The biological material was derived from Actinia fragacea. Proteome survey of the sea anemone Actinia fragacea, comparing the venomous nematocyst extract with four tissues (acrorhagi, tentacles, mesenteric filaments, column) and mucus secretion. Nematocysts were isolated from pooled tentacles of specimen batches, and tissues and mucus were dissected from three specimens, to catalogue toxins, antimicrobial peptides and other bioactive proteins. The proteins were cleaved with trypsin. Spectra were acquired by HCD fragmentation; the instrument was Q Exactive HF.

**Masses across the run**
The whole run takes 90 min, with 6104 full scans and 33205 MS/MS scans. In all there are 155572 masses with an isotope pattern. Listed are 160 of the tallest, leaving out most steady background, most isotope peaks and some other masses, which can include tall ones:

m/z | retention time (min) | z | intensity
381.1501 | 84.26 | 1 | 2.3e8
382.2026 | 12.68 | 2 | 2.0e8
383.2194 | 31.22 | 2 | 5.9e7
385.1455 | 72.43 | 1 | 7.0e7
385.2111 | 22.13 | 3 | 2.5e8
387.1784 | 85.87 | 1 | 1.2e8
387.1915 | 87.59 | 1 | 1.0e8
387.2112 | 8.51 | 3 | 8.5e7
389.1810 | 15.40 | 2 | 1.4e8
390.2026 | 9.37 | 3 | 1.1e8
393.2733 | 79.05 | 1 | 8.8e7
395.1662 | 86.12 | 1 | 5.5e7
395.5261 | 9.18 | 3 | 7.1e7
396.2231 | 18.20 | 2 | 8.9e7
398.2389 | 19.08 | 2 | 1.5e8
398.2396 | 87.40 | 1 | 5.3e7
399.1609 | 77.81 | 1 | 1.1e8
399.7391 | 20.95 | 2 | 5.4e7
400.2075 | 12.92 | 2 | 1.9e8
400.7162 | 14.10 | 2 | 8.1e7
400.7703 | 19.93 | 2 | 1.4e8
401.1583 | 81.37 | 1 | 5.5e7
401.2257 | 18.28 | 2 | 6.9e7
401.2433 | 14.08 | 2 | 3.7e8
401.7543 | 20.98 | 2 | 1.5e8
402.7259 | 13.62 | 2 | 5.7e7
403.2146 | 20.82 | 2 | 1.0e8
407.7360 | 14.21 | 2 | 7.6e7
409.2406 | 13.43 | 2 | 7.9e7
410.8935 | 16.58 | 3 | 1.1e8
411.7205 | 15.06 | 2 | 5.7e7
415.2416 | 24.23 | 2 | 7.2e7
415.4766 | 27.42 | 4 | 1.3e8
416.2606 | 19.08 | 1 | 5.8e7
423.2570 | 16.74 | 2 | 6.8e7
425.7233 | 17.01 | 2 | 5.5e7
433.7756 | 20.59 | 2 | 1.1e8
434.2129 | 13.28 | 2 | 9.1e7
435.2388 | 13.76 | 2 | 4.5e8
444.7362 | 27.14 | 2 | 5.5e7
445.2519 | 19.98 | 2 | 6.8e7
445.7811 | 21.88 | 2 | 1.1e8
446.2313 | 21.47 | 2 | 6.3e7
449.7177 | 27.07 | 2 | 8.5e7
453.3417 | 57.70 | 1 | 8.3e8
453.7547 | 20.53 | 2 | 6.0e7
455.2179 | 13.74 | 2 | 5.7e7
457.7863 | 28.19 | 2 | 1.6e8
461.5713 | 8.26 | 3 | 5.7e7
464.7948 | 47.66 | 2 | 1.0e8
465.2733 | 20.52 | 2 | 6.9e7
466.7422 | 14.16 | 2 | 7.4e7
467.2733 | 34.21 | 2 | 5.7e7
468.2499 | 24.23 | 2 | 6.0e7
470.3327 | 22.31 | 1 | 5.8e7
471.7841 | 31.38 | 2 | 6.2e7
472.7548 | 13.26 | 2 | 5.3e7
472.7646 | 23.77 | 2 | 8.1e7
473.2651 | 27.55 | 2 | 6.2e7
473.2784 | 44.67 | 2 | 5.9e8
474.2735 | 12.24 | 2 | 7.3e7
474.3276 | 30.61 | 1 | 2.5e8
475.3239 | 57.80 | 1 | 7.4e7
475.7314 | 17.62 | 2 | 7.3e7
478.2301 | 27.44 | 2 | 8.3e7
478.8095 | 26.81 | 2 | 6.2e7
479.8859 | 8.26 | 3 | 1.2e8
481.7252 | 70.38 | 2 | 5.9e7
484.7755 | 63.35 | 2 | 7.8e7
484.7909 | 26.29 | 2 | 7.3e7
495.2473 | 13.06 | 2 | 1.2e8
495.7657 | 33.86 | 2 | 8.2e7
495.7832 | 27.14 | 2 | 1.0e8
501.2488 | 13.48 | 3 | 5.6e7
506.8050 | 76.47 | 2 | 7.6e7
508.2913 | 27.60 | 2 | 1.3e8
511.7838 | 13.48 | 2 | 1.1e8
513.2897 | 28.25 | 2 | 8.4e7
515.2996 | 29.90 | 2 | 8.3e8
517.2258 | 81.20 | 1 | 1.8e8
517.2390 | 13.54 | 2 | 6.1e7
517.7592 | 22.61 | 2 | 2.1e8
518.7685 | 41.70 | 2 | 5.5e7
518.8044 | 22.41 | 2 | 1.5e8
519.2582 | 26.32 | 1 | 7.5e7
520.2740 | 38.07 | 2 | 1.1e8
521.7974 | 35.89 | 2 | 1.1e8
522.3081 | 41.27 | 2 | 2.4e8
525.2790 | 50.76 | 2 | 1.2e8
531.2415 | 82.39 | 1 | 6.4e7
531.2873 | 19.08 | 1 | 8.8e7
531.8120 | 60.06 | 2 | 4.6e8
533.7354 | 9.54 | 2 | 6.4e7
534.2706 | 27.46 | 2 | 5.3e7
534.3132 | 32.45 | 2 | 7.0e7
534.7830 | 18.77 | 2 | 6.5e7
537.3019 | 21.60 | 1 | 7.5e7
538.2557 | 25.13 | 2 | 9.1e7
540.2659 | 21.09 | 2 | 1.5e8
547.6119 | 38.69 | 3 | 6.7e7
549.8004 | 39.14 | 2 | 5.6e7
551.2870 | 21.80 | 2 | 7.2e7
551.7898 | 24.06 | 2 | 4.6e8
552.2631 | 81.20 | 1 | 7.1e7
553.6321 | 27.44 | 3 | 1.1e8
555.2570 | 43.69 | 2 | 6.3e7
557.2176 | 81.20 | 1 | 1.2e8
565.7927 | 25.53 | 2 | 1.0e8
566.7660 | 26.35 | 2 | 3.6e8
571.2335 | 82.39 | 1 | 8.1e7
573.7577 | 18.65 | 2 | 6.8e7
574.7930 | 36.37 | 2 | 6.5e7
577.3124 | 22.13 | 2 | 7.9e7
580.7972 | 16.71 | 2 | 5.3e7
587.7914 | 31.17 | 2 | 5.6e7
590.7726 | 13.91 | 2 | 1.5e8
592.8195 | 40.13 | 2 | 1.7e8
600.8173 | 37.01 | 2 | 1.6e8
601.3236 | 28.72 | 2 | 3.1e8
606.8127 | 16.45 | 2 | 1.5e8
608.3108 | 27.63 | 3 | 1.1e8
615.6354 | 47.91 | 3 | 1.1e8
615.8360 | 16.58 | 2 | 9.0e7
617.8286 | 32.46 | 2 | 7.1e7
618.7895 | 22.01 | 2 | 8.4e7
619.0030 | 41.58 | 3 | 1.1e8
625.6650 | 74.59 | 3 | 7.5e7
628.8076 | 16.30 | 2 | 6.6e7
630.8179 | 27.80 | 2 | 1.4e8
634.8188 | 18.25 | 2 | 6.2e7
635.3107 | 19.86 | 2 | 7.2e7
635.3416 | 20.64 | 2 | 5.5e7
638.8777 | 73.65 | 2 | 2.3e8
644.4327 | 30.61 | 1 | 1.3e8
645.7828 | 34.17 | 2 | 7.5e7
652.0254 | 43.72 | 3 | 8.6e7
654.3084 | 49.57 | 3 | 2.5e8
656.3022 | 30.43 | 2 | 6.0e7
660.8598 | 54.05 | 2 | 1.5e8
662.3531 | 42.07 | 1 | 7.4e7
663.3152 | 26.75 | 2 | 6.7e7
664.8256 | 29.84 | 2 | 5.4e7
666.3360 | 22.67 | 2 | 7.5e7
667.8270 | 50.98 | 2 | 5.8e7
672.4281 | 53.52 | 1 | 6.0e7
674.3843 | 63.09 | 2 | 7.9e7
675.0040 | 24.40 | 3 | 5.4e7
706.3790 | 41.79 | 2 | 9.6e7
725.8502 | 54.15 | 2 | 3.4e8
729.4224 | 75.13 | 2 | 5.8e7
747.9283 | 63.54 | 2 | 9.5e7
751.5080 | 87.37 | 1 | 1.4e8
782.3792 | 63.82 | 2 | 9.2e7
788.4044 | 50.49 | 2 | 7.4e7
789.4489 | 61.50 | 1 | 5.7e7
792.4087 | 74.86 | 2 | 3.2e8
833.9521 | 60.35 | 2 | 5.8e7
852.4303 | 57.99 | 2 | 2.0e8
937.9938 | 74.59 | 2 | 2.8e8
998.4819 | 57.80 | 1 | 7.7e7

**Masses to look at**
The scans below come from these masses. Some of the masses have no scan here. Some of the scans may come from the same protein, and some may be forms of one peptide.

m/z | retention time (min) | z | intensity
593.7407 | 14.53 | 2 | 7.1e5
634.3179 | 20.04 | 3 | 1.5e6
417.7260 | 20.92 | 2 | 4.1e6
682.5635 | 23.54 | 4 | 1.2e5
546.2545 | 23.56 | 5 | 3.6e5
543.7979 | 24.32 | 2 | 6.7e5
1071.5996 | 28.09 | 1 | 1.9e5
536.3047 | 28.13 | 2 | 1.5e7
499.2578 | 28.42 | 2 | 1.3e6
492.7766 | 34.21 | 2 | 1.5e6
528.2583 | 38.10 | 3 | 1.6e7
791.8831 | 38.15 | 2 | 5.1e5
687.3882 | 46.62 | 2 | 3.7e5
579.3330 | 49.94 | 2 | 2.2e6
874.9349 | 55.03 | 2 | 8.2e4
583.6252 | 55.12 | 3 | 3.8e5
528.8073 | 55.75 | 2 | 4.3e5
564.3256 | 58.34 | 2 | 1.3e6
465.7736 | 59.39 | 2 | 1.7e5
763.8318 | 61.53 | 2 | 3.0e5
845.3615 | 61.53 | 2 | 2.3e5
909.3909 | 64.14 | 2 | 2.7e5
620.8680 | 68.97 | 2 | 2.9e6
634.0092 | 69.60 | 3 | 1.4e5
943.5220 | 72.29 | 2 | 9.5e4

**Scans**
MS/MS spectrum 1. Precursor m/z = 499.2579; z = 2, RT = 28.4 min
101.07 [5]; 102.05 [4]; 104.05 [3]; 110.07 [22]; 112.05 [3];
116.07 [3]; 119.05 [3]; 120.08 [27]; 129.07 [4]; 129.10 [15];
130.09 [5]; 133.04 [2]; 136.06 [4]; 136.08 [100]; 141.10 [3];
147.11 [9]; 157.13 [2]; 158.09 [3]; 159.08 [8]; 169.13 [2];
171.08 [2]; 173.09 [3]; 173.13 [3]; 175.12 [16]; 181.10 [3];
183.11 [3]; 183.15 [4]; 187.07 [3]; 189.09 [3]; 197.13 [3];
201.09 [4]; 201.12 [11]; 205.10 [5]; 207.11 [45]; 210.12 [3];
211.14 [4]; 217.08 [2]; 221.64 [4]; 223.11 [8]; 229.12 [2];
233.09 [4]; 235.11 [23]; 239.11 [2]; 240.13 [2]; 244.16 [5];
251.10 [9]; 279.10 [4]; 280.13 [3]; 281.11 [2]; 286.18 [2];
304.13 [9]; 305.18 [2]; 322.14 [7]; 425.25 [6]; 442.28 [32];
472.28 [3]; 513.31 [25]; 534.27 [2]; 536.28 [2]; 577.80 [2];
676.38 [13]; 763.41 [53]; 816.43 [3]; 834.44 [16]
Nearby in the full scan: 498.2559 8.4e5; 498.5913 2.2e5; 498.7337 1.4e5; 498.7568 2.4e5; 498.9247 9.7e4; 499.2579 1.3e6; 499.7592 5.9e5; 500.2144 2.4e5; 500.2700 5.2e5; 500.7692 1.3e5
Ion assignments: [(136.08, "Y immonium"), (158.09, "y1-NH3"), (159.08, "internal AS"), (175.12, "y1"), (183.15, "internal PL-CO"), (207.11, "a2"), (211.14, "internal PL"), (221.64, "y4²⁺"), (223.11, "internal SY-CO"), (233.09, "internal SY-H2O"), (235.11, "b2"), (251.10, "internal SY"), (304.13, "b3-H2O"), (322.14, "b3"), (425.25, "y4-NH3"), (442.28, "y4"), (513.31, "y5"), (676.38, "y6"), (763.41, "y7"), (816.43, "y8-H2O"), (834.44, "y8")]
Best candidate: YASYAPLGR
ID confidence: very strong, 99%
Could also be: nothing close

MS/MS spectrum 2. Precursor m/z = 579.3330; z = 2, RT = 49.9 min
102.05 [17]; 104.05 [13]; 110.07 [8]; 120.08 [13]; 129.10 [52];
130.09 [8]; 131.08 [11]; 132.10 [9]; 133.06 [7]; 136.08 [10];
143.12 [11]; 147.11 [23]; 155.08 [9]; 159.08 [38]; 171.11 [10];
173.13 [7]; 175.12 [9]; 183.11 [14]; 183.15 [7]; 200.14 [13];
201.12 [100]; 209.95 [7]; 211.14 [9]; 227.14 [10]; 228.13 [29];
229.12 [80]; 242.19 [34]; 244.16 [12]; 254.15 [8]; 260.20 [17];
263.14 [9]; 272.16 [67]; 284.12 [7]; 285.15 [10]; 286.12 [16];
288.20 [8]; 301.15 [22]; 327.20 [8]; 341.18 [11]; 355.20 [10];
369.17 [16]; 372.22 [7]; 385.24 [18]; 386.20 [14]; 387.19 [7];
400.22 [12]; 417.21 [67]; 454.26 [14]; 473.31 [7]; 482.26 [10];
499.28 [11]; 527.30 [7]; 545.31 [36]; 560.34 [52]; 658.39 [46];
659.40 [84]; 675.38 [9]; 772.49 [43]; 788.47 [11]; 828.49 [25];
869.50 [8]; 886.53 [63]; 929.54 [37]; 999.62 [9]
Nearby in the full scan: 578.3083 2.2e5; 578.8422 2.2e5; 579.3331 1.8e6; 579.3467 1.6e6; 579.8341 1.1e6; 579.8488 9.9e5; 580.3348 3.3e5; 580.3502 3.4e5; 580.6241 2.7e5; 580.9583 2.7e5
Ion assignments: [(102.05, "E immonium"), (104.05, "M immonium"), (132.10, "y1"), (201.12, "a2"), (229.12, "b2"), (254.15, "internal TGI-H2O"), (263.14, "y2"), (272.16, "internal TGI"), (286.12, "internal PGM"), (369.17, "b4-H2O"), (385.24, "internal TGIL"), (387.19, "b4"), (417.21, "y4"), (482.26, "b5-H2O"), (545.31, "y5"), (658.39, "y6"), (828.49, "y8"), (929.54, "y9")]
Best candidate: VETGILKPGML
ID confidence: very strong, 99%
Could also be: nothing close

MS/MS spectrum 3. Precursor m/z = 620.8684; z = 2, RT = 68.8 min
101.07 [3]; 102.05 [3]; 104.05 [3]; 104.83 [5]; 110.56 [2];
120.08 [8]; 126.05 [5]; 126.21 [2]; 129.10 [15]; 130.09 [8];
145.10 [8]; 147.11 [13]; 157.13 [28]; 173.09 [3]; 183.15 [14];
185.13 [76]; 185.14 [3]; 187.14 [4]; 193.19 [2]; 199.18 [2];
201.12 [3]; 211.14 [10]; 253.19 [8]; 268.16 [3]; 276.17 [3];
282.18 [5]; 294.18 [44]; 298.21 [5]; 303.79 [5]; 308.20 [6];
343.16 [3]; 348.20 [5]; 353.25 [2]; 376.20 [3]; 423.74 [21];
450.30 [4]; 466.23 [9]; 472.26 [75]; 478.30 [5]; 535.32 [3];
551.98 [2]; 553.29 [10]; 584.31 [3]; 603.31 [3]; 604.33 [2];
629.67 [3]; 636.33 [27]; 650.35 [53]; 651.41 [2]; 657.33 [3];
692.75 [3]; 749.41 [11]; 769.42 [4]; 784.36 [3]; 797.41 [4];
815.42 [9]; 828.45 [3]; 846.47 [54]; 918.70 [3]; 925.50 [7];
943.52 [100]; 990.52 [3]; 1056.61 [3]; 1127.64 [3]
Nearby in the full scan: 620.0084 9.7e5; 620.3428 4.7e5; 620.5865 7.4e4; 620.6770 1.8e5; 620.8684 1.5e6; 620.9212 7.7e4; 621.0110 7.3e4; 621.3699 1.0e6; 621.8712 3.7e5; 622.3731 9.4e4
Ion assignments: [(120.08, "F immonium"), (129.10, "y1-H2O"), (130.09, "y1-NH3"), (147.11, "y1"), (157.13, "a2"), (183.15, "internal LP-CO"), (185.13, "b2"), (211.14, "internal LP"), (268.16, "internal PIG"), (276.17, "y2-H2O"), (282.18, "internal ALP"), (294.18, "y2"), (298.21, "b3"), (308.20, "internal LPP"), (343.16, "internal GLGD"), (423.74, "y8²⁺"), (466.23, "y4"), (472.26, "y9²⁺"), (478.30, "internal PPIGL"), (535.32, "internal PPIGLG"), (553.29, "internal PIGLGD"), (636.33, "y6"), (749.41, "y7"), (828.45, "y8-H2O"), (846.47, "y8"), (925.50, "y9-H2O"), (943.52, "y9"), (1056.61, "y10"), (1127.64, "y11")]
Best candidate: IALPPIGLGDFK
ID confidence: very strong, 99%
Could also be: nothing close

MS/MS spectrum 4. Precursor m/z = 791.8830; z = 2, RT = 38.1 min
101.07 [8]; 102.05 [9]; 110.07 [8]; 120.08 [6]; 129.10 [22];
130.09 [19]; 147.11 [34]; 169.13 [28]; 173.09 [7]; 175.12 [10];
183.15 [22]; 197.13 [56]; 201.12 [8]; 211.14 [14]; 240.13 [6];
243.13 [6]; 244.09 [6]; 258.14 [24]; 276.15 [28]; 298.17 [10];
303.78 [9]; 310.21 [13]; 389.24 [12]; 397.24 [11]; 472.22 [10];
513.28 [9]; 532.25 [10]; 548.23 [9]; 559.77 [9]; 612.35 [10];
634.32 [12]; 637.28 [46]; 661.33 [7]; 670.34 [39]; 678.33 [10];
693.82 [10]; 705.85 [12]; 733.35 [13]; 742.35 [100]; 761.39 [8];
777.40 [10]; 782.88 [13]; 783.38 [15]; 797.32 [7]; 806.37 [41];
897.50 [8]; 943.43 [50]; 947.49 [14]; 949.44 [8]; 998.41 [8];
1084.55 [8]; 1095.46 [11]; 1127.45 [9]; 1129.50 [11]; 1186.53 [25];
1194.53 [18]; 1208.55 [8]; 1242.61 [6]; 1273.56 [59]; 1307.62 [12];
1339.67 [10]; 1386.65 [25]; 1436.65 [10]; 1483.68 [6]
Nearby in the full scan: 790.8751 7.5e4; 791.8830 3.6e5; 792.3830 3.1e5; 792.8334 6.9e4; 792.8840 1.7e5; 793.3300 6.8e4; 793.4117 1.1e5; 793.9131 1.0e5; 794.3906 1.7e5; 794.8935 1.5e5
Ion assignments: [(102.05, "E immonium"), (110.07, "H immonium"), (129.10, "y1-H2O"), (130.09, "y1-NH3"), (147.11, "y1"), (169.13, "a2"), (183.15, "internal PI-CO"), (197.13, "b2"), (201.12, "internal IS"), (211.14, "internal PI"), (243.13, "internal LE"), (258.14, "y2-H2O"), (276.15, "y2"), (298.17, "internal PIS"), (310.21, "b3"), (389.24, "y3"), (397.24, "b4"), (472.22, "y8²⁺"), (532.25, "b10²⁺"), (634.32, "y5"), (637.28, "y11²⁺"), (678.33, "internal PISGWH"), (693.82, "y12²⁺"), (733.35, "y13-H2O²⁺"), (742.35, "y13²⁺"), (777.40, "b7"), (782.88, "precursor-H2O²⁺"), (783.38, "precursor-H2O²⁺ M+1"), (806.37, "y7"), (943.43, "y8"), (949.44, "b9"), (1129.50, "y9"), (1186.53, "y10"), (1194.53, "b11"), (1273.56, "y11"), (1307.62, "b12"), (1386.65, "y12"), (1436.65, "b13"), (1483.68, "y13")]
Best candidate: VPISGWHGDNMLEK
ID confidence: very strong, 99%
Could also be: nothing close

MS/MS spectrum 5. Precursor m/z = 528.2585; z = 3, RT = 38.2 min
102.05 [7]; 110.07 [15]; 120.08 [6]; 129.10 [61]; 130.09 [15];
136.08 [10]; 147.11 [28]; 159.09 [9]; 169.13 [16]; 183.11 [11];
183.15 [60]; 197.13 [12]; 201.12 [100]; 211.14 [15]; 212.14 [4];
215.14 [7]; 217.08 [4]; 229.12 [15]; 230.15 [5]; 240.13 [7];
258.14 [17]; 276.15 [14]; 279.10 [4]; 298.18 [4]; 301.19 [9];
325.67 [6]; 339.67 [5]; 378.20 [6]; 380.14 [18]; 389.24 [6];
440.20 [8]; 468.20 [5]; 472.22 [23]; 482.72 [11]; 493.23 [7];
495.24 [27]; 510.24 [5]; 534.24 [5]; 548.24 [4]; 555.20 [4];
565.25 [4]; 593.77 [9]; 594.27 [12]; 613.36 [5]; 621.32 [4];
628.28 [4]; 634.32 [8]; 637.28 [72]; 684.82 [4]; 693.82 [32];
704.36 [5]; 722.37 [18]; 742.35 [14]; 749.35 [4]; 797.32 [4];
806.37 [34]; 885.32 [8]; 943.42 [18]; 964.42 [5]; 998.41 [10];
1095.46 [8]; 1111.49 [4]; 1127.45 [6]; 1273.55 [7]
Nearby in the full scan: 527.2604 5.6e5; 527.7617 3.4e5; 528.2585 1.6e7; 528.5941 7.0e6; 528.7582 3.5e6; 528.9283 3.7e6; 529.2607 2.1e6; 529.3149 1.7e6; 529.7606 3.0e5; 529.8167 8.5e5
Same neutral mass as scan 4, in a different charge state and at about the same time. Shared peaks include scan 4's y5, y7, y8, y8²⁺, y11, y11²⁺, y12²⁺ and y13²⁺.
Ion assignments: [(102.05, "E immonium"), (110.07, "H immonium"), (129.10, "y1-H2O"), (130.09, "y1-NH3"), (147.11, "y1"), (159.09, "W immonium"), (169.13, "a2"), (183.11, "internal IS-H2O"), (183.15, "internal PI-CO"), (197.13, "b2"), (201.12, "internal IS"), (211.14, "internal PI"), (258.14, "y2-H2O"), (276.15, "y2"), (298.18, "internal PIS"), (389.24, "y3"), (468.20, "internal SGWH"), (472.22, "y8²⁺"), (495.24, "y13³⁺"), (565.25, "y9²⁺"), (593.77, "y10²⁺"), (594.27, "y10²⁺ M+1"), (628.28, "y11-H2O²⁺"), (634.32, "y5"), (637.28, "y11²⁺"), (684.82, "y12-H2O²⁺"), (693.82, "y12²⁺"), (742.35, "y13²⁺"), (749.35, "y6"), (806.37, "y7"), (943.42, "y8"), (1111.49, "y9-H2O"), (1273.55, "y11")]
Best candidate: VPISGWHGDNMLEK
ID confidence: very strong, 99%
Could also be: nothing close

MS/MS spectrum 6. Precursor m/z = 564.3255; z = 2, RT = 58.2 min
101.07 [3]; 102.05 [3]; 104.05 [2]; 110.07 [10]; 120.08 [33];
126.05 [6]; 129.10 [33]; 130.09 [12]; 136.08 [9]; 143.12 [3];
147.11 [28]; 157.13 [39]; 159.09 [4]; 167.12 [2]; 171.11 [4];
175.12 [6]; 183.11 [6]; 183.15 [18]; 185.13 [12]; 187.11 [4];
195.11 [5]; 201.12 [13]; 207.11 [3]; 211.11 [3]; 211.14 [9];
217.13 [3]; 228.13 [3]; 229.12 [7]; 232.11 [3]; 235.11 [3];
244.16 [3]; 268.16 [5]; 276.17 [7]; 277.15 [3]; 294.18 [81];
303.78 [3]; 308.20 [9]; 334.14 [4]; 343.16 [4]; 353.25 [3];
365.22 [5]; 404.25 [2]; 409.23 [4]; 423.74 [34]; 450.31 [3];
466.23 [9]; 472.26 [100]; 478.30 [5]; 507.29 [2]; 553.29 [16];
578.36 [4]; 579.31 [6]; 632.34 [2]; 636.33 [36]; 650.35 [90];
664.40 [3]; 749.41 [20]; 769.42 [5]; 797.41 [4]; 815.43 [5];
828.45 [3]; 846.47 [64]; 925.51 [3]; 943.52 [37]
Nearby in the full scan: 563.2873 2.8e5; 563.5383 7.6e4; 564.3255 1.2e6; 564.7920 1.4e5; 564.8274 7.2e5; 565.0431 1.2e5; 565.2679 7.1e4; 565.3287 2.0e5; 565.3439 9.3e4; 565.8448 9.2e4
Relative to scan 3, this peptide measures about 113.09 Da lighter. The peaks in common include scan 3's y2, y4, y6, y7, y8, y8²⁺, y9 and y9²⁺. Moved by the same mass: that scan's b3 to 185.13 (b2 here).
Ion assignments: [(120.08, "F immonium"), (129.10, "y1-H2O"), (130.09, "y1-NH3"), (143.12, "internal IG-CO"), (147.11, "y1"), (157.13, "a2"), (167.12, "b2-H2O"), (171.11, "internal IG"), (183.15, "internal LP-CO"), (185.13, "b2"), (195.11, "internal PP"), (211.14, "internal LP"), (228.13, "internal GLG"), (268.16, "internal PIG"), (276.17, "y2-H2O"), (277.15, "y2-NH3"), (294.18, "y2"), (308.20, "internal LPP"), (343.16, "internal GLGD"), (365.22, "internal PPIG"), (423.74, "y8²⁺"), (466.23, "y4"), (472.26, "y9²⁺"), (478.30, "internal PPIGL"), (553.29, "internal PIGLGD"), (579.31, "y5"), (636.33, "y6"), (749.41, "y7"), (828.45, "y8-H2O"), (846.47, "y8"), (925.51, "y9-H2O"), (943.52, "y9")]
Best candidate: ALPPIGLGDFK
ID confidence: very strong, 99%
Could also be: nothing close

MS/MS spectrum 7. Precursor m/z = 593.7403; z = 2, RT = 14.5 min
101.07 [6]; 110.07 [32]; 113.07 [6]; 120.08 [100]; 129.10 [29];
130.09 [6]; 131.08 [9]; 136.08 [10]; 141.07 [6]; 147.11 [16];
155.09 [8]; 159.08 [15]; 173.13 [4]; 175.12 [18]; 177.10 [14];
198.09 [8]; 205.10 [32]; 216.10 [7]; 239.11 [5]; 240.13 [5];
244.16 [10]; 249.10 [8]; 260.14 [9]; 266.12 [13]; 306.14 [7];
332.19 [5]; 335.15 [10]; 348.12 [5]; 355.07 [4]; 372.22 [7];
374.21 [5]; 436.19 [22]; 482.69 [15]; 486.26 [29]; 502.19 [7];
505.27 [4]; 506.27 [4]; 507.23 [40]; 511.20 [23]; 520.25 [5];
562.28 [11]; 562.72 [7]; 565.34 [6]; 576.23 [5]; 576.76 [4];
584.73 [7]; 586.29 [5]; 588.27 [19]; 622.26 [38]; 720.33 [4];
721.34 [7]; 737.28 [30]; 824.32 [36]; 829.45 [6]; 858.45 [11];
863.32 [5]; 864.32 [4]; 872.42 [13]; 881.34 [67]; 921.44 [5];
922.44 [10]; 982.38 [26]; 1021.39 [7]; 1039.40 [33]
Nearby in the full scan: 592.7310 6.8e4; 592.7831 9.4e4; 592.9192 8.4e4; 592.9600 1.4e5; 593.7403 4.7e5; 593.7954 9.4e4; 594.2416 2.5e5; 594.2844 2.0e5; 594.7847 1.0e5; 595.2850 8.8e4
Ion assignments: [(120.08, "F immonium"), (131.08, "internal GT-CO"), (141.07, "internal GT-H2O"), (159.08, "internal GT"), (175.12, "y1"), (177.10, "a2"), (198.09, "internal GTG-H2O"), (205.10, "b2"), (216.10, "internal GTG"), (306.14, "b3"), (335.15, "y2"), (436.19, "y3"), (482.69, "y9-H2O²⁺"), (507.23, "y4"), (511.20, "y10-H2O²⁺"), (584.73, "precursor-H2O²⁺"), (622.26, "y5"), (737.28, "y6"), (824.32, "y7"), (863.32, "y8-H2O"), (864.32, "y8-NH3"), (881.34, "y8"), (982.38, "y9"), (1021.39, "y10-H2O"), (1039.40, "y10")]
Best candidate: FGTGSDDATC(+57.02)R
ID confidence: very strong, 99%
Could also be: nothing close

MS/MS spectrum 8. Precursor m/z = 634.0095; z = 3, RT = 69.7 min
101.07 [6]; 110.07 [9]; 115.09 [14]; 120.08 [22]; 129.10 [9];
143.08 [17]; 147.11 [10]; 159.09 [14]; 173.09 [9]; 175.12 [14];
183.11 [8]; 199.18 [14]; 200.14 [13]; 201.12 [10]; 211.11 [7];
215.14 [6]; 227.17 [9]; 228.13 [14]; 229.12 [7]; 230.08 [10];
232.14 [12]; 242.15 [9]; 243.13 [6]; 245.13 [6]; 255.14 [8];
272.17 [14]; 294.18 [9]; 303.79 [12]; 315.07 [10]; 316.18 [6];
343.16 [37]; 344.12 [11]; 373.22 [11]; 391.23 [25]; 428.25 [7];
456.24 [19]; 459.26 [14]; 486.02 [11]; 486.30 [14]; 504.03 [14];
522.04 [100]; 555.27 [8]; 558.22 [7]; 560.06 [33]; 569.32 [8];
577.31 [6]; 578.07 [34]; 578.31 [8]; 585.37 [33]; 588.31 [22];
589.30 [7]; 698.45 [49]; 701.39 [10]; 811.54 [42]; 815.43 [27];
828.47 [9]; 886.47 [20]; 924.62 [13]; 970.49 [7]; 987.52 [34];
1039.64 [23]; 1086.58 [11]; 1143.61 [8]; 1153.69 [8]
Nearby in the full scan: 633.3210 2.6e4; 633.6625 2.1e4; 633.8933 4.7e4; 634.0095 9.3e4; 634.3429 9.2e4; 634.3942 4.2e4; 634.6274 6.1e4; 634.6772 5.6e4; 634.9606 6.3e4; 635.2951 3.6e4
Ion assignments: [(101.07, "Q immonium"), (115.09, "a2"), (143.08, "b2"), (175.12, "y1"), (232.14, "y2"), (316.18, "internal TTL"), (459.26, "y4"), (555.27, "b6-H2O"), (588.31, "y5"), (701.39, "y6"), (815.43, "y7"), (886.47, "y8"), (970.49, "y9-NH3"), (987.52, "y9"), (1086.58, "y10")]
Best candidate: AADTTLLQVTANLEQVGR
ID confidence: very strong, 99%
Could also be: nothing close

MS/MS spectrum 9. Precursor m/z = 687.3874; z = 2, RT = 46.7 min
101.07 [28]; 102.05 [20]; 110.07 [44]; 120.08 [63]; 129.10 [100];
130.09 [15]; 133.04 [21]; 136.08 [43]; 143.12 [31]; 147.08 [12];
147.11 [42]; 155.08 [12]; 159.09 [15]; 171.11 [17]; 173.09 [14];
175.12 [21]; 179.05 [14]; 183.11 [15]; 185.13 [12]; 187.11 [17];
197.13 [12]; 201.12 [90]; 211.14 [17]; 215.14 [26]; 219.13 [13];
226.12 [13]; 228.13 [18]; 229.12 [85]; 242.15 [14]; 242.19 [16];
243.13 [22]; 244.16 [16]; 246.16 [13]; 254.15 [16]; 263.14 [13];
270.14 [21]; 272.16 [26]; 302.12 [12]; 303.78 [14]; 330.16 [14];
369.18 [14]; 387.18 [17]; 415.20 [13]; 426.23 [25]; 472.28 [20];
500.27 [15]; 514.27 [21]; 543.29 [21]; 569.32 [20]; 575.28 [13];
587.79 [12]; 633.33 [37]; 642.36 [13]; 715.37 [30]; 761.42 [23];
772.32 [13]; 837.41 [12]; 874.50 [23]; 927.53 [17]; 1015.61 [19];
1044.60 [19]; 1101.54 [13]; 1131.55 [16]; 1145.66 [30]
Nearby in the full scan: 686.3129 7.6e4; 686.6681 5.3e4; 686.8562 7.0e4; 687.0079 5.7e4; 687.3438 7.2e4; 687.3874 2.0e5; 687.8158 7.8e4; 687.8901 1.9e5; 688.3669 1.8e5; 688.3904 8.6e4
Compared with scan 2, this peptide measures about 216.11 Da heavier. Recurring here: scan 2's b2 and b4. Moved by the same mass: that scan's y4 to 633.33 (y6 here), y5 to 761.42 (y7 here), y6 to 874.50 (y8 here), y8 to 1044.60 (y10 here), y9 to 1145.66 (y11 here).
Ion assignments: [(102.05, "y1-H2O"), (201.12, "a2"), (219.13, "y2"), (229.12, "b2"), (254.15, "internal TGI-H2O"), (272.16, "internal TGI"), (302.12, "internal P(+15.99)GM"), (330.16, "b3"), (369.18, "b4-H2O"), (387.18, "b4"), (415.20, "internal P(+15.99)GML"), (472.28, "a5"), (500.27, "b5"), (514.27, "internal P(+15.99)GMLV"), (569.32, "b11-H2O²⁺"), (633.33, "y6"), (761.42, "y7"), (874.50, "y8"), (1044.60, "y10"), (1145.66, "y11")]
Best candidate: VETGILKP(+15.99)GMLVT
ID confidence: weak, 55%
Could also be: VETGILKPGM(+15.99)LVT (weak, 45%)
These differ only in where the modification sits.

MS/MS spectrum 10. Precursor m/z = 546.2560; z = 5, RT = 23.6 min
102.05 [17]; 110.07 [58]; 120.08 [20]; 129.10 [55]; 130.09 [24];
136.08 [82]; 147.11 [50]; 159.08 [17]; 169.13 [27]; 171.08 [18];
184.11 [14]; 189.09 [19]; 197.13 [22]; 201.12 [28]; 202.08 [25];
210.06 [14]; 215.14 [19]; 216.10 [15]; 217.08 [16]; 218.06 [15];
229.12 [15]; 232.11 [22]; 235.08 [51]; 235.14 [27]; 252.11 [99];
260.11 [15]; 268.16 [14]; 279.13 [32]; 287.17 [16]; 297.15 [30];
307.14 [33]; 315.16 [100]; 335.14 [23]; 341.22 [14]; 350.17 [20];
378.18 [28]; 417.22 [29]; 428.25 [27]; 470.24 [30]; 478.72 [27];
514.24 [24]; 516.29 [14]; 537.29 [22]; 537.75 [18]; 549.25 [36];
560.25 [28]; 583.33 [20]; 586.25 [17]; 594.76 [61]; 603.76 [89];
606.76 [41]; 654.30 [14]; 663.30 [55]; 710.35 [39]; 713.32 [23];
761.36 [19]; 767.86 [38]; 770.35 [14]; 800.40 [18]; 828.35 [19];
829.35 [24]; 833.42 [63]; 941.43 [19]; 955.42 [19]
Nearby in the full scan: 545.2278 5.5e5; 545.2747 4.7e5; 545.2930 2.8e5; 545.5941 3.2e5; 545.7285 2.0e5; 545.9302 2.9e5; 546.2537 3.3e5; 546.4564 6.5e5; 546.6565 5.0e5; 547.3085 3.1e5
Ion assignments: [(102.05, "E immonium"), (110.07, "H immonium"), (129.10, "y1-H2O"), (130.09, "y1-NH3"), (136.08, "Y immonium"), (147.11, "y1"), (169.13, "internal PV-CO"), (197.13, "internal PV"), (201.12, "internal LD-CO"), (229.12, "internal LD"), (235.08, "b2-NH3"), (252.11, "b2"), (307.14, "y2"), (378.18, "y3"), (478.72, "b9²⁺"), (549.25, "y9²⁺"), (560.25, "b10²⁺"), (594.76, "b11-H2O²⁺"), (603.76, "b11²⁺"), (606.76, "y10²⁺"), (654.30, "y11-H2O²⁺"), (663.30, "y11²⁺"), (761.36, "y13²⁺"), (800.40, "y7"), (955.42, "b17-H2O²⁺")]
Best candidate: NHPGEIHNGYSPVLDC(+57.02)HTAHIAC(+57.02)K
ID confidence: strong, 90%
Could also be: nothing close

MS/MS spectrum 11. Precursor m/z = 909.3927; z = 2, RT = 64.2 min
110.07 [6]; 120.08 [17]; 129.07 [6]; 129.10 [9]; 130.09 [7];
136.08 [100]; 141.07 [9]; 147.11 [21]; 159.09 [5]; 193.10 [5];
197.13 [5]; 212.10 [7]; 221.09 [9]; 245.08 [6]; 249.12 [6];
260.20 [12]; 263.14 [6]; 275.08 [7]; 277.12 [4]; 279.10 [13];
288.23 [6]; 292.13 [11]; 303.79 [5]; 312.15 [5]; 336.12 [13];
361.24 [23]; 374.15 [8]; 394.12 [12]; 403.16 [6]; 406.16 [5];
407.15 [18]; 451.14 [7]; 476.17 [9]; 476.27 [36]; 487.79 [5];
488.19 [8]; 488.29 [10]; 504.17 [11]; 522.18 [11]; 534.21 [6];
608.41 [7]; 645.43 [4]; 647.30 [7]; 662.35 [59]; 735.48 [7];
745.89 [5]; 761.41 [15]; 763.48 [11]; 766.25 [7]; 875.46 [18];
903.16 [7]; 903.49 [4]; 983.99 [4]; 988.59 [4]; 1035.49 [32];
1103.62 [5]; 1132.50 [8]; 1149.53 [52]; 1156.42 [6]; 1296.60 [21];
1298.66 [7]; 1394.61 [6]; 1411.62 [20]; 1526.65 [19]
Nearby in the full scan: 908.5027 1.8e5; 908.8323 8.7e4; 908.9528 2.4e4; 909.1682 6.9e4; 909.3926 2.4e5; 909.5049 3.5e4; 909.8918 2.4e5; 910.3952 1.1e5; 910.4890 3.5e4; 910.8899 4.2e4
Ion assignments: [(120.08, "F immonium"), (129.07, "b2"), (129.10, "y1-H2O"), (130.09, "y1-NH3"), (136.08, "Y immonium"), (147.11, "y1"), (159.09, "W immonium"), (193.10, "internal GY-CO"), (221.09, "internal GY"), (260.20, "y2"), (275.08, "internal NC(+57.02)"), (279.10, "internal YD"), (292.13, "b3"), (336.12, "internal GYD"), (361.24, "y3"), (374.15, "internal C(+57.02)NV"), (394.12, "internal YDD"), (403.16, "internal WDT"), (407.15, "b4"), (451.14, "internal GYDD"), (476.27, "y4"), (488.19, "internal NC(+57.02)NV"), (504.17, "b5-H2O"), (522.18, "b5"), (662.35, "y5"), (761.41, "y6"), (875.46, "y7"), (1035.49, "y8"), (1132.50, "y9-NH3"), (1149.53, "y9"), (1156.42, "b10"), (1296.60, "y10"), (1394.61, "y11-NH3"), (1411.62, "y11"), (1526.65, "y12")]
Best candidate: AGYDDFNC(+57.02)NVWDTLK
ID confidence: very strong, 99%
Could also be: nothing close

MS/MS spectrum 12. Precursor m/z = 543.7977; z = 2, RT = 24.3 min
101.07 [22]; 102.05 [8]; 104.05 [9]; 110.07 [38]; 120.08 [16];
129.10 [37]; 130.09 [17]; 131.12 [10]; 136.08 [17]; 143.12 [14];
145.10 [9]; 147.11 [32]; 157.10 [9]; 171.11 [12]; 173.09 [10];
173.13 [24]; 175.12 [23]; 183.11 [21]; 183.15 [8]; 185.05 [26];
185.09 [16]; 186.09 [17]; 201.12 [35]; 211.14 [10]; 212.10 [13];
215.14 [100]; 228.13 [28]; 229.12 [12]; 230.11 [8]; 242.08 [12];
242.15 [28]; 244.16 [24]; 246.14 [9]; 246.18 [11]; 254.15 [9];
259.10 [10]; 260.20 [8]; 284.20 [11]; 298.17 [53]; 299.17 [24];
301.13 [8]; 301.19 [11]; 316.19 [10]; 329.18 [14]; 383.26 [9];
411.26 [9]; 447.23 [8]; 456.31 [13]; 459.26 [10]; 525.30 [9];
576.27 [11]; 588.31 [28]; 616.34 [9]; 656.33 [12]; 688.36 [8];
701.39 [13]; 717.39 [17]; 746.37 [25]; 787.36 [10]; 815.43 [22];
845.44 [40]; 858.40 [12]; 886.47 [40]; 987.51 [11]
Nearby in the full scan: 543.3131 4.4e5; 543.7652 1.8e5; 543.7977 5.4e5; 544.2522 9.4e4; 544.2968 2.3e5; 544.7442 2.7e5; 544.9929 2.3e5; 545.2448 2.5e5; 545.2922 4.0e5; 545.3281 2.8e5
Against scan 8, this peptide measures about 813.43 Da lighter. Recurring here: that scan's y1, y4, y5, y6, y7, y8 and y9.
Ion assignments: [(101.07, "Q immonium"), (102.05, "E immonium"), (173.13, "a2"), (175.12, "y1"), (183.11, "b2-H2O"), (201.12, "b2"), (244.16, "a3"), (254.15, "b3-H2O"), (299.17, "internal ANL"), (459.26, "y4"), (588.31, "y5"), (701.39, "y6"), (815.43, "y7"), (886.47, "y8"), (987.51, "y9")]
Best candidate: VTANLEQVGR
ID confidence: very strong, 99%
Could also be: nothing close

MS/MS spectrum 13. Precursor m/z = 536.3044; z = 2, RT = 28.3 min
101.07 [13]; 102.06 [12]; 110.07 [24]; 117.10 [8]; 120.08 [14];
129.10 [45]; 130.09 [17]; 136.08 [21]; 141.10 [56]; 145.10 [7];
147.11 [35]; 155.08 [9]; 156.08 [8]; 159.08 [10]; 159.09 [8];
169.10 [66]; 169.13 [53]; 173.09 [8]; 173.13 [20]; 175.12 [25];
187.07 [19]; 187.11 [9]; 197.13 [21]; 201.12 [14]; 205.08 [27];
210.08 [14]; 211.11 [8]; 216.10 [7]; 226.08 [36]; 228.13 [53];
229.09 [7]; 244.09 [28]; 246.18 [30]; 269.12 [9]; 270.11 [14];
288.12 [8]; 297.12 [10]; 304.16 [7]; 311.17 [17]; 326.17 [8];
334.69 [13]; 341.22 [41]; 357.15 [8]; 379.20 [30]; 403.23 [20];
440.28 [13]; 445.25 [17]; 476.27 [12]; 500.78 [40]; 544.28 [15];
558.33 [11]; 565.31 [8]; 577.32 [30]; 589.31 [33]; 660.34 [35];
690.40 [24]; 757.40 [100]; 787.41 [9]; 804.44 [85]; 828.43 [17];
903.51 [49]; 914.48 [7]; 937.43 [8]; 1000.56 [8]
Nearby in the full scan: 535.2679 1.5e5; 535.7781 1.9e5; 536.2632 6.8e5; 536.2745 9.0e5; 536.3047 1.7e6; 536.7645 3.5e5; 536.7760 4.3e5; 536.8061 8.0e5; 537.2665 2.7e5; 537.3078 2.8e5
Ion assignments: [(102.06, "E immonium"), (129.10, "y1-H2O"), (130.09, "y1-NH3"), (141.10, "a2"), (147.11, "y1"), (169.10, "b2"), (246.18, "y2"), (311.17, "internal PVN"), (476.27, "y4"), (500.78, "y9²⁺"), (577.32, "y5"), (690.40, "y6"), (787.41, "y7-NH3"), (804.44, "y7"), (903.51, "y8"), (1000.56, "y9")]
Best candidate: APVNLTTEVK
ID confidence: very strong, 99%
Could also be: nothing close

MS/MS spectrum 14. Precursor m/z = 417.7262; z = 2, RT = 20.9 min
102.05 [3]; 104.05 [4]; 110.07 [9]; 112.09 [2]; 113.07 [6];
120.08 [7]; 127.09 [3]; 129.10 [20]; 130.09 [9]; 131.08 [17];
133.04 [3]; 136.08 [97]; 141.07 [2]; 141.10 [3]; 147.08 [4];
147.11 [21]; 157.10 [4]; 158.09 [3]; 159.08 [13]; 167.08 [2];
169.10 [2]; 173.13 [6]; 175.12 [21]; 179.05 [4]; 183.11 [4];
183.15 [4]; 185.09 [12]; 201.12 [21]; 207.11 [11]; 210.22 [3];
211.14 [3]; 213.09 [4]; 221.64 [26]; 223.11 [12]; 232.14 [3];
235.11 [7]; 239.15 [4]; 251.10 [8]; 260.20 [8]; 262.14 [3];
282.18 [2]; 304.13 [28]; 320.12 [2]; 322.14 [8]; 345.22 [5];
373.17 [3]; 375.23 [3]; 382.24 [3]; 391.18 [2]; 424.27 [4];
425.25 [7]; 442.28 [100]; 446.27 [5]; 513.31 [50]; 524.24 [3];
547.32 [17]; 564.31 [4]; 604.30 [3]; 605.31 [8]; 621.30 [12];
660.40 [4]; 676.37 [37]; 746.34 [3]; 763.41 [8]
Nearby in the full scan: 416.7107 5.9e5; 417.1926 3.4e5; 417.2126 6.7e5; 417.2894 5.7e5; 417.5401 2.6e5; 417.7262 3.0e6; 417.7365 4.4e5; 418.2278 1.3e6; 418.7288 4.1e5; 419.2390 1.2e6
Against scan 1, this peptide measures about 163.06 Da lighter. Recurring here: scan 1's y1, y4, y4²⁺, y5, y6 and y7. Moved by the same mass: scan 1's b3 to 159.08 (b2 here).
Ion assignments: [(112.09, "R-NH3 immonium"), (131.08, "a2"), (136.08, "Y immonium"), (141.07, "b2-H2O"), (141.10, "internal AP-CO"), (158.09, "y1-NH3"), (159.08, "b2"), (169.10, "internal AP"), (175.12, "y1"), (183.15, "internal PL-CO"), (207.11, "internal YA-CO"), (211.14, "internal PL"), (221.64, "y4²⁺"), (223.11, "internal SY-CO"), (232.14, "y2"), (235.11, "internal YA"), (251.10, "internal SY"), (282.18, "internal APL"), (304.13, "b3-H2O"), (322.14, "b3"), (345.22, "y3"), (424.27, "y4-H2O"), (425.25, "y4-NH3"), (442.28, "y4"), (513.31, "y5"), (676.37, "y6"), (763.41, "y7")]
Best candidate: ASYAPLGR
ID confidence: very strong, 99%
Could also be: nothing close

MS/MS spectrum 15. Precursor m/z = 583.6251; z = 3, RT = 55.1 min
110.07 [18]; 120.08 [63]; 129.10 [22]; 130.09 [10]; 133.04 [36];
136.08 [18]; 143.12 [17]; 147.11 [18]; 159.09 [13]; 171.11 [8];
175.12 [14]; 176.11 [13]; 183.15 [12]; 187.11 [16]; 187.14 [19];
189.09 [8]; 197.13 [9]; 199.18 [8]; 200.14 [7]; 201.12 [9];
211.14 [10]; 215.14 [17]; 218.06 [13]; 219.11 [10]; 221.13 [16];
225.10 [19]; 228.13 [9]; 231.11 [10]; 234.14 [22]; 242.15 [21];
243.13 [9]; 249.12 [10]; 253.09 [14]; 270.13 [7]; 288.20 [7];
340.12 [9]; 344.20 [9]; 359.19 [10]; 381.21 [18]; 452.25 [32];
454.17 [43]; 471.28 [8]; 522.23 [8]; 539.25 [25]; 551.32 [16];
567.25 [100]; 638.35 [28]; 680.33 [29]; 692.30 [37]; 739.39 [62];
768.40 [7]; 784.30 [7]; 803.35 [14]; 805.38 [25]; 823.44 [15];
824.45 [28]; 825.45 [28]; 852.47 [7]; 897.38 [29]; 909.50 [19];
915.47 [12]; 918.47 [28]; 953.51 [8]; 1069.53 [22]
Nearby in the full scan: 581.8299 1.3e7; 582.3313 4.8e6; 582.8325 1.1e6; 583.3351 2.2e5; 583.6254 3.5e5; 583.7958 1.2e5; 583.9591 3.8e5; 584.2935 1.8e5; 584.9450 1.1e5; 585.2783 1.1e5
Ion assignments: [(110.07, "H immonium"), (120.08, "F immonium"), (129.10, "y1-H2O"), (130.09, "y1-NH3"), (133.04, "C(cam) immonium"), (143.12, "internal GI-CO"), (147.11, "y1"), (171.11, "internal GI"), (187.11, "internal SV"), (187.14, "internal IT-CO"), (189.09, "internal TS"), (197.13, "internal IT-H2O"), (200.14, "internal NI-CO"), (215.14, "internal IT"), (218.06, "internal C(+57.02)G"), (219.11, "internal AF"), (225.10, "b2"), (228.13, "internal NI"), (234.14, "y2"), (253.09, "internal HD"), (340.12, "b3"), (359.19, "internal GITS"), (381.21, "y3"), (452.25, "y4"), (454.17, "b4"), (539.25, "a5"), (551.32, "y5"), (567.25, "b5"), (638.35, "y6"), (680.33, "b6"), (739.39, "y7"), (852.47, "y8"), (897.38, "b8"), (909.50, "y9"), (1069.53, "y10")]
Best candidate: SHDNIIC(+57.02)GITSVAFSK
ID confidence: very strong, 99%
Could also be: nothing close

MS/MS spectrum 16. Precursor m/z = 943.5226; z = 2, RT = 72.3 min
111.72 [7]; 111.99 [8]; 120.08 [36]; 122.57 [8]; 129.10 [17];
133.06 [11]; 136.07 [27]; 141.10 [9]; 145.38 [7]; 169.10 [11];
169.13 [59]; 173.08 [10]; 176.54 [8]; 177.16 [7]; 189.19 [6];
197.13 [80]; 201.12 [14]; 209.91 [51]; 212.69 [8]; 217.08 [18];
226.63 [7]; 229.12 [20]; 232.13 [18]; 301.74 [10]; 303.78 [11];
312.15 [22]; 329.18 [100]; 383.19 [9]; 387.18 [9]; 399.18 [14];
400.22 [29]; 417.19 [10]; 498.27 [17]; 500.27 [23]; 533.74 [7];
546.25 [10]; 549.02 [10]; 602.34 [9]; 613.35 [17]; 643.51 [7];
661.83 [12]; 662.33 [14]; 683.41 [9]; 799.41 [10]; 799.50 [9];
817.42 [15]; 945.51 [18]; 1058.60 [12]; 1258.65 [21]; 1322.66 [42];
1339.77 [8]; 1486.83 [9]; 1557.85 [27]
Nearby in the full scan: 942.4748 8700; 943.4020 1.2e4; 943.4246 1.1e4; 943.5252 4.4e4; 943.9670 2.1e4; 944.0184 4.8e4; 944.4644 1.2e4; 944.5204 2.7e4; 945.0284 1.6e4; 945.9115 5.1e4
Ion assignments: [(120.08, "F immonium"), (133.06, "y1"), (201.12, "a2"), (229.12, "b2"), (232.13, "y2"), (312.15, "b3-H2O"), (329.18, "y3"), (383.19, "y4-NH3"), (387.18, "b4"), (400.22, "y4"), (498.27, "internal PGMLV"), (500.27, "b5"), (613.35, "b6"), (1339.77, "b13"), (1486.83, "b14"), (1557.85, "b15")]
Best candidate: VETGILKPGMLVTFAPVN
ID confidence: very strong, 99%
Could also be: nothing close

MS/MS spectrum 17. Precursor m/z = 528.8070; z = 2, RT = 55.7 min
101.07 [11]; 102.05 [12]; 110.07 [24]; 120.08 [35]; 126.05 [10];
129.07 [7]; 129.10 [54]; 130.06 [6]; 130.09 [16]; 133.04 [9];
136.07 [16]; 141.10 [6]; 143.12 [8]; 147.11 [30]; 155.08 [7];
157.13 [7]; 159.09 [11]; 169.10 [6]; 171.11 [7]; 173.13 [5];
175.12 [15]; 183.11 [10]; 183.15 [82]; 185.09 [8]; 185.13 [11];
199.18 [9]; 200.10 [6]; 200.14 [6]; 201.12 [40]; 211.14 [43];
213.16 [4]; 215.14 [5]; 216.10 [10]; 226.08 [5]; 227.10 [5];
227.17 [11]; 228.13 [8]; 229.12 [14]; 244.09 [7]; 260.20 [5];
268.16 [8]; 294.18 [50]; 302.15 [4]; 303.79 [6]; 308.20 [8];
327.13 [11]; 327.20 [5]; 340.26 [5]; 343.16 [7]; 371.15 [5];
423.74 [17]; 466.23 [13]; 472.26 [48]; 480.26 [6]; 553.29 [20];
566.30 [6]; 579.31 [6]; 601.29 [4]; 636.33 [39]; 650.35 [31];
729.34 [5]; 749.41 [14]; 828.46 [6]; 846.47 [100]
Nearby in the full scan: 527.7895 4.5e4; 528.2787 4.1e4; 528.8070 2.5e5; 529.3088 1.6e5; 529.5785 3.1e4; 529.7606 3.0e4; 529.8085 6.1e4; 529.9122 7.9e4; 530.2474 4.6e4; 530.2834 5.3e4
Compared with scan 6, the neutral mass is about 71.04 Da lighter. Shared peaks include scan 6's y2, y4, y5, y6, y7, y8, y8²⁺ and y9²⁺.
Ion assignments: [(120.08, "F immonium"), (129.10, "y1-H2O"), (130.09, "y1-NH3"), (143.12, "internal IG-CO"), (147.11, "y1"), (171.11, "internal IG"), (183.15, "a2"), (211.14, "b2"), (228.13, "internal GLG"), (268.16, "internal PIG"), (294.18, "y2"), (308.20, "b3"), (343.16, "internal GLGD"), (423.74, "y8²⁺"), (466.23, "y4"), (472.26, "y9²⁺"), (553.29, "internal PIGLGD"), (579.31, "y5"), (636.33, "y6"), (749.41, "y7"), (828.46, "y8-H2O"), (846.47, "y8")]
Best candidate: LPPIGLGDFK
ID confidence: very strong, 99%
Could also be: nothing close

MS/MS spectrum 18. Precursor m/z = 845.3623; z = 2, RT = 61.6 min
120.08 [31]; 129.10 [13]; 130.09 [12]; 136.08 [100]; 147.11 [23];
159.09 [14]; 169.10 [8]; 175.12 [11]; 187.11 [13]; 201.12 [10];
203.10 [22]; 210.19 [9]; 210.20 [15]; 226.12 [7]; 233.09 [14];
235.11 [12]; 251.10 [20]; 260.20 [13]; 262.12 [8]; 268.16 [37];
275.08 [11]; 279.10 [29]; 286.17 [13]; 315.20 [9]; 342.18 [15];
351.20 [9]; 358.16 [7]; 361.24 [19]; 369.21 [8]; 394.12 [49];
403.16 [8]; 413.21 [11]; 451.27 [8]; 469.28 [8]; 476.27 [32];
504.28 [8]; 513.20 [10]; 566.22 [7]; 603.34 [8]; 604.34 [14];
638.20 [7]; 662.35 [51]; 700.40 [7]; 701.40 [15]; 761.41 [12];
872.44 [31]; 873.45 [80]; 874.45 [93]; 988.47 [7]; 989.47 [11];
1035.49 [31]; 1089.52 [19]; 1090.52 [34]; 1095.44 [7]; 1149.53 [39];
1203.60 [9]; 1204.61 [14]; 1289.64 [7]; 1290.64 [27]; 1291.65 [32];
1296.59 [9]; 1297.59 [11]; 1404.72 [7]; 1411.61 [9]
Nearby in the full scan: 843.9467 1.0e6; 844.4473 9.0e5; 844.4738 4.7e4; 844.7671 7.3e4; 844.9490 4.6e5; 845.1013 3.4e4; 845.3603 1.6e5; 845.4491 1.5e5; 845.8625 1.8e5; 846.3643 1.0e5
Compared with scan 11, this peptide measures about 128.06 Da lighter. The peaks in common include that scan's y2, y3, y4, y5, y6, y8, y9 and y10. Moved by the same mass: that scan's b4 to 279.10 (b2 here), b5 to 394.12 (b3 here).
Ion assignments: [(120.08, "F immonium"), (129.10, "y1-H2O"), (130.09, "y1-NH3"), (136.08, "Y immonium"), (147.11, "y1"), (159.09, "W immonium"), (251.10, "a2"), (260.20, "y2"), (262.12, "internal FN"), (275.08, "internal NC(+57.02)"), (279.10, "b2"), (361.24, "y3"), (394.12, "b3"), (403.16, "internal WDT"), (476.27, "y4"), (638.20, "b5-NH3"), (662.35, "y5"), (761.41, "y6"), (1035.49, "y8"), (1149.53, "y9"), (1296.59, "y10"), (1297.59, "y10 M+1")]
Best candidate: YDDFNC(+57.02)NVWDTLK
ID confidence: very strong, 99%
Could also be: nothing close

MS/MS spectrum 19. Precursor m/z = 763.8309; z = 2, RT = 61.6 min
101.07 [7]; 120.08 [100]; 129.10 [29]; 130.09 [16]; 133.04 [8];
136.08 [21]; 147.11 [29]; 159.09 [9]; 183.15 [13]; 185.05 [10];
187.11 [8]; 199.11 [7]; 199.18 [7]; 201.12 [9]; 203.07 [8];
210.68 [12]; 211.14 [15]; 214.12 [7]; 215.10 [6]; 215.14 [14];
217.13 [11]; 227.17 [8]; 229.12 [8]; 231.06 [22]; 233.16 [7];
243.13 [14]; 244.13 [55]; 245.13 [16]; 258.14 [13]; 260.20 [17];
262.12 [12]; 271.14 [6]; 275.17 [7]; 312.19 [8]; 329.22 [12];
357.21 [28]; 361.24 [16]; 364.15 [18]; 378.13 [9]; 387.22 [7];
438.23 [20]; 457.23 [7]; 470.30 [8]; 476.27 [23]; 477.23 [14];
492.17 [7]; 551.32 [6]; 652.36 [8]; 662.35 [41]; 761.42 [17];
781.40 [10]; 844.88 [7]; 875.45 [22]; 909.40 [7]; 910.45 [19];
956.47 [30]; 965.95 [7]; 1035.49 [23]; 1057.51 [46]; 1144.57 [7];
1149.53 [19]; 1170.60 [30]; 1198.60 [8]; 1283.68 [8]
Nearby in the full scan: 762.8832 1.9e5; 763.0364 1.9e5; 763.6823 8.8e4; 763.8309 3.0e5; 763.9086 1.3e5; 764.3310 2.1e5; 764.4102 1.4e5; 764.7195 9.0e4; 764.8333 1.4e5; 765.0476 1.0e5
Against scan 18, this peptide measures about 163.06 Da lighter. The two peak together, so the shorter may have broken off the longer in the ion source. Shared peaks include scan 18's y1, y2, y3, y4, y5, y6, y8 and y9. Shifted by that mass: scan 18's b3 to 231.06 (b2 here).
Ion assignments: [(120.08, "F immonium"), (129.10, "y1-H2O"), (130.09, "y1-NH3"), (133.04, "C(cam) immonium"), (147.11, "y1"), (159.09, "W immonium"), (203.07, "a2"), (231.06, "b2"), (260.20, "y2"), (361.24, "y3"), (378.13, "b3"), (438.23, "y7²⁺"), (476.27, "y4"), (492.17, "b4"), (662.35, "y5"), (761.42, "y6"), (875.45, "y7"), (1035.49, "y8"), (1149.53, "y9")]
Best candidate: DDFNC(+57.02)NVWDTLK
ID confidence: very strong, 99%
Could also be: nothing close

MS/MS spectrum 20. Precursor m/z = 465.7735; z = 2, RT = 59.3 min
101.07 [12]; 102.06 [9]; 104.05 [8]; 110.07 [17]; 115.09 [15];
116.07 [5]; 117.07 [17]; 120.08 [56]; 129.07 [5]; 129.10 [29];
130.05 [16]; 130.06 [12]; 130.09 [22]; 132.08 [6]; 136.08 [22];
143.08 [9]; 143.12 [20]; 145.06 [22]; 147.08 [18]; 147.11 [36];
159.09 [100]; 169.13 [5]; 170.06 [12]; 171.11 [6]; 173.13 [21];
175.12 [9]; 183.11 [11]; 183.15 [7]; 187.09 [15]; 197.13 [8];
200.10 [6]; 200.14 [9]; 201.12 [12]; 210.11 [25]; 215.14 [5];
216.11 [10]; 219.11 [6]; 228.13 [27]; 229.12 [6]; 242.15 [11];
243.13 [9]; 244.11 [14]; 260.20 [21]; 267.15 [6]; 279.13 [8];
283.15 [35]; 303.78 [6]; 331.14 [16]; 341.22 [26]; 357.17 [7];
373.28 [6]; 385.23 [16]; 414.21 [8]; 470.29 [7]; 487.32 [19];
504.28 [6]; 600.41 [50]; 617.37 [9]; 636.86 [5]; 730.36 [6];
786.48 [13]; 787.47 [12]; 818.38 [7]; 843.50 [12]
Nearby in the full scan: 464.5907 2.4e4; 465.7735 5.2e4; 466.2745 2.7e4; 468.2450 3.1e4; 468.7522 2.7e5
Ion assignments: [(117.07, "a2"), (129.10, "y1-H2O"), (130.09, "y1-NH3"), (145.06, "b2"), (147.11, "y1"), (159.09, "W immonium"), (260.20, "y2"), (331.14, "b3"), (341.22, "internal LNL"), (373.28, "y3"), (385.23, "y6-NH3²⁺"), (414.21, "internal WLN"), (470.29, "y4-NH3"), (487.32, "y4"), (600.41, "y5"), (786.48, "y6"), (843.50, "y7")]
Best candidate: SGWLNLLK
ID confidence: very strong, 99%
Could also be: nothing close

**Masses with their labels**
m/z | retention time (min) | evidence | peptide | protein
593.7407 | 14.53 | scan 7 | FGTGSDDATC(+57.02)R | Guanine nucleotide-binding protein subunit beta-1 (A0A6P8I946)
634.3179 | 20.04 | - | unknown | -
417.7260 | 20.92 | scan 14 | ASYAPLGR | Elongation factor 1-alpha (A0A6P8HMH9)
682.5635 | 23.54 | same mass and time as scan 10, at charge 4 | NHPGEIHNGYSPVLDC(+57.02)HTAHIAC(+57.02)K | Elongation factor 1-alpha (A0A6P8HMH9)
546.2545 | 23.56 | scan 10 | NHPGEIHNGYSPVLDC(+57.02)HTAHIAC(+57.02)K | Elongation factor 1-alpha (A0A6P8HMH9)
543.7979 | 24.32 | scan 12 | VTANLEQVGR | Guanine nucleotide-binding protein subunit beta-1 (A0A6P8I946)
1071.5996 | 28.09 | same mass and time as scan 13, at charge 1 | APVNLTTEVK | Elongation factor 1-alpha (A0A6P8HMH9)
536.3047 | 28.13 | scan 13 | APVNLTTEVK | Elongation factor 1-alpha (A0A6P8HMH9)
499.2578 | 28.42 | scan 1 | YASYAPLGR | Elongation factor 1-alpha (A0A6P8HMH9)
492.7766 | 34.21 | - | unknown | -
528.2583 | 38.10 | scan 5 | VPISGWHGDNMLEK | Elongation factor 1-alpha (A0A6P8HMH9)
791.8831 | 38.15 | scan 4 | VPISGWHGDNMLEK | Elongation factor 1-alpha (A0A6P8HMH9)
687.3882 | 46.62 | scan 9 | VETGILKP(+15.99)GMLVT (site uncertain) | Elongation factor 1-alpha (A0A6P8HMH9)
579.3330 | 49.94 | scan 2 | VETGILKPGML | Elongation factor 1-alpha (A0A6P8HMH9)
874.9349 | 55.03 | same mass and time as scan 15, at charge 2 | SHDNIIC(+57.02)GITSVAFSK | Guanine nucleotide-binding protein subunit beta-1 (A0A6P8I946)
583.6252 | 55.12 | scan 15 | SHDNIIC(+57.02)GITSVAFSK | Guanine nucleotide-binding protein subunit beta-1 (A0A6P8I946)
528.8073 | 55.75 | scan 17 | LPPIGLGDFK | Core histone macro-H2A.1-like (A0A6P8HPR2)
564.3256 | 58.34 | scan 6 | ALPPIGLGDFK | Core histone macro-H2A.1-like (A0A6P8HPR2)
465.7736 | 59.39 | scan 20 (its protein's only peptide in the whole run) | SGWLNLLK | Phospholipase D3-like (A0A6P8H4Z5) (rests on one peptide)
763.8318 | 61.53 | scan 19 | DDFNC(+57.02)NVWDTLK | Guanine nucleotide-binding protein subunit beta-1 (A0A6P8I946)
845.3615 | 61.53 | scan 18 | YDDFNC(+57.02)NVWDTLK | Guanine nucleotide-binding protein subunit beta-1 (A0A6P8I946)
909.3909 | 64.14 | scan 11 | AGYDDFNC(+57.02)NVWDTLK | Guanine nucleotide-binding protein subunit beta-1 (A0A6P8I946)
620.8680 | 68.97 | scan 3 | IALPPIGLGDFK | Core histone macro-H2A.1-like (A0A6P8HPR2)
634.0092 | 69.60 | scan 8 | AADTTLLQVTANLEQVGR | Guanine nucleotide-binding protein subunit beta-1 (A0A6P8I946)
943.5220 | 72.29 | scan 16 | VETGILKPGMLVTFAPVN | Elongation factor 1-alpha (A0A6P8HMH9)

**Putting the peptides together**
- Scans 1, 2, 4, 5, 9, 10, 13, 14 and 16: 8 peptides of Elongation factor 1-alpha (LOC116294151, A0A6P8HMH9, Actinia tenebrosa). These scans cover residues 199-212, 276-299, 357-380 and 424-432 of its 471 residues.
- Scans 3, 6 and 17: 3 peptides of Core histone macro-H2A.1-like (LOC116294174, A0A6P8HPR2, Actinia tenebrosa). These scans cover residues 312-323 of its 374 residues.
- Scans 7, 8, 11, 12, 15, 18 and 19: 7 peptides of Guanine nucleotide-binding protein subunit beta-1 (LOC116297525, A0A6P8I946, Actinia tenebrosa). These scans cover residues 25-42, 241-251, 265-280 and 287-301 of its 340 residues.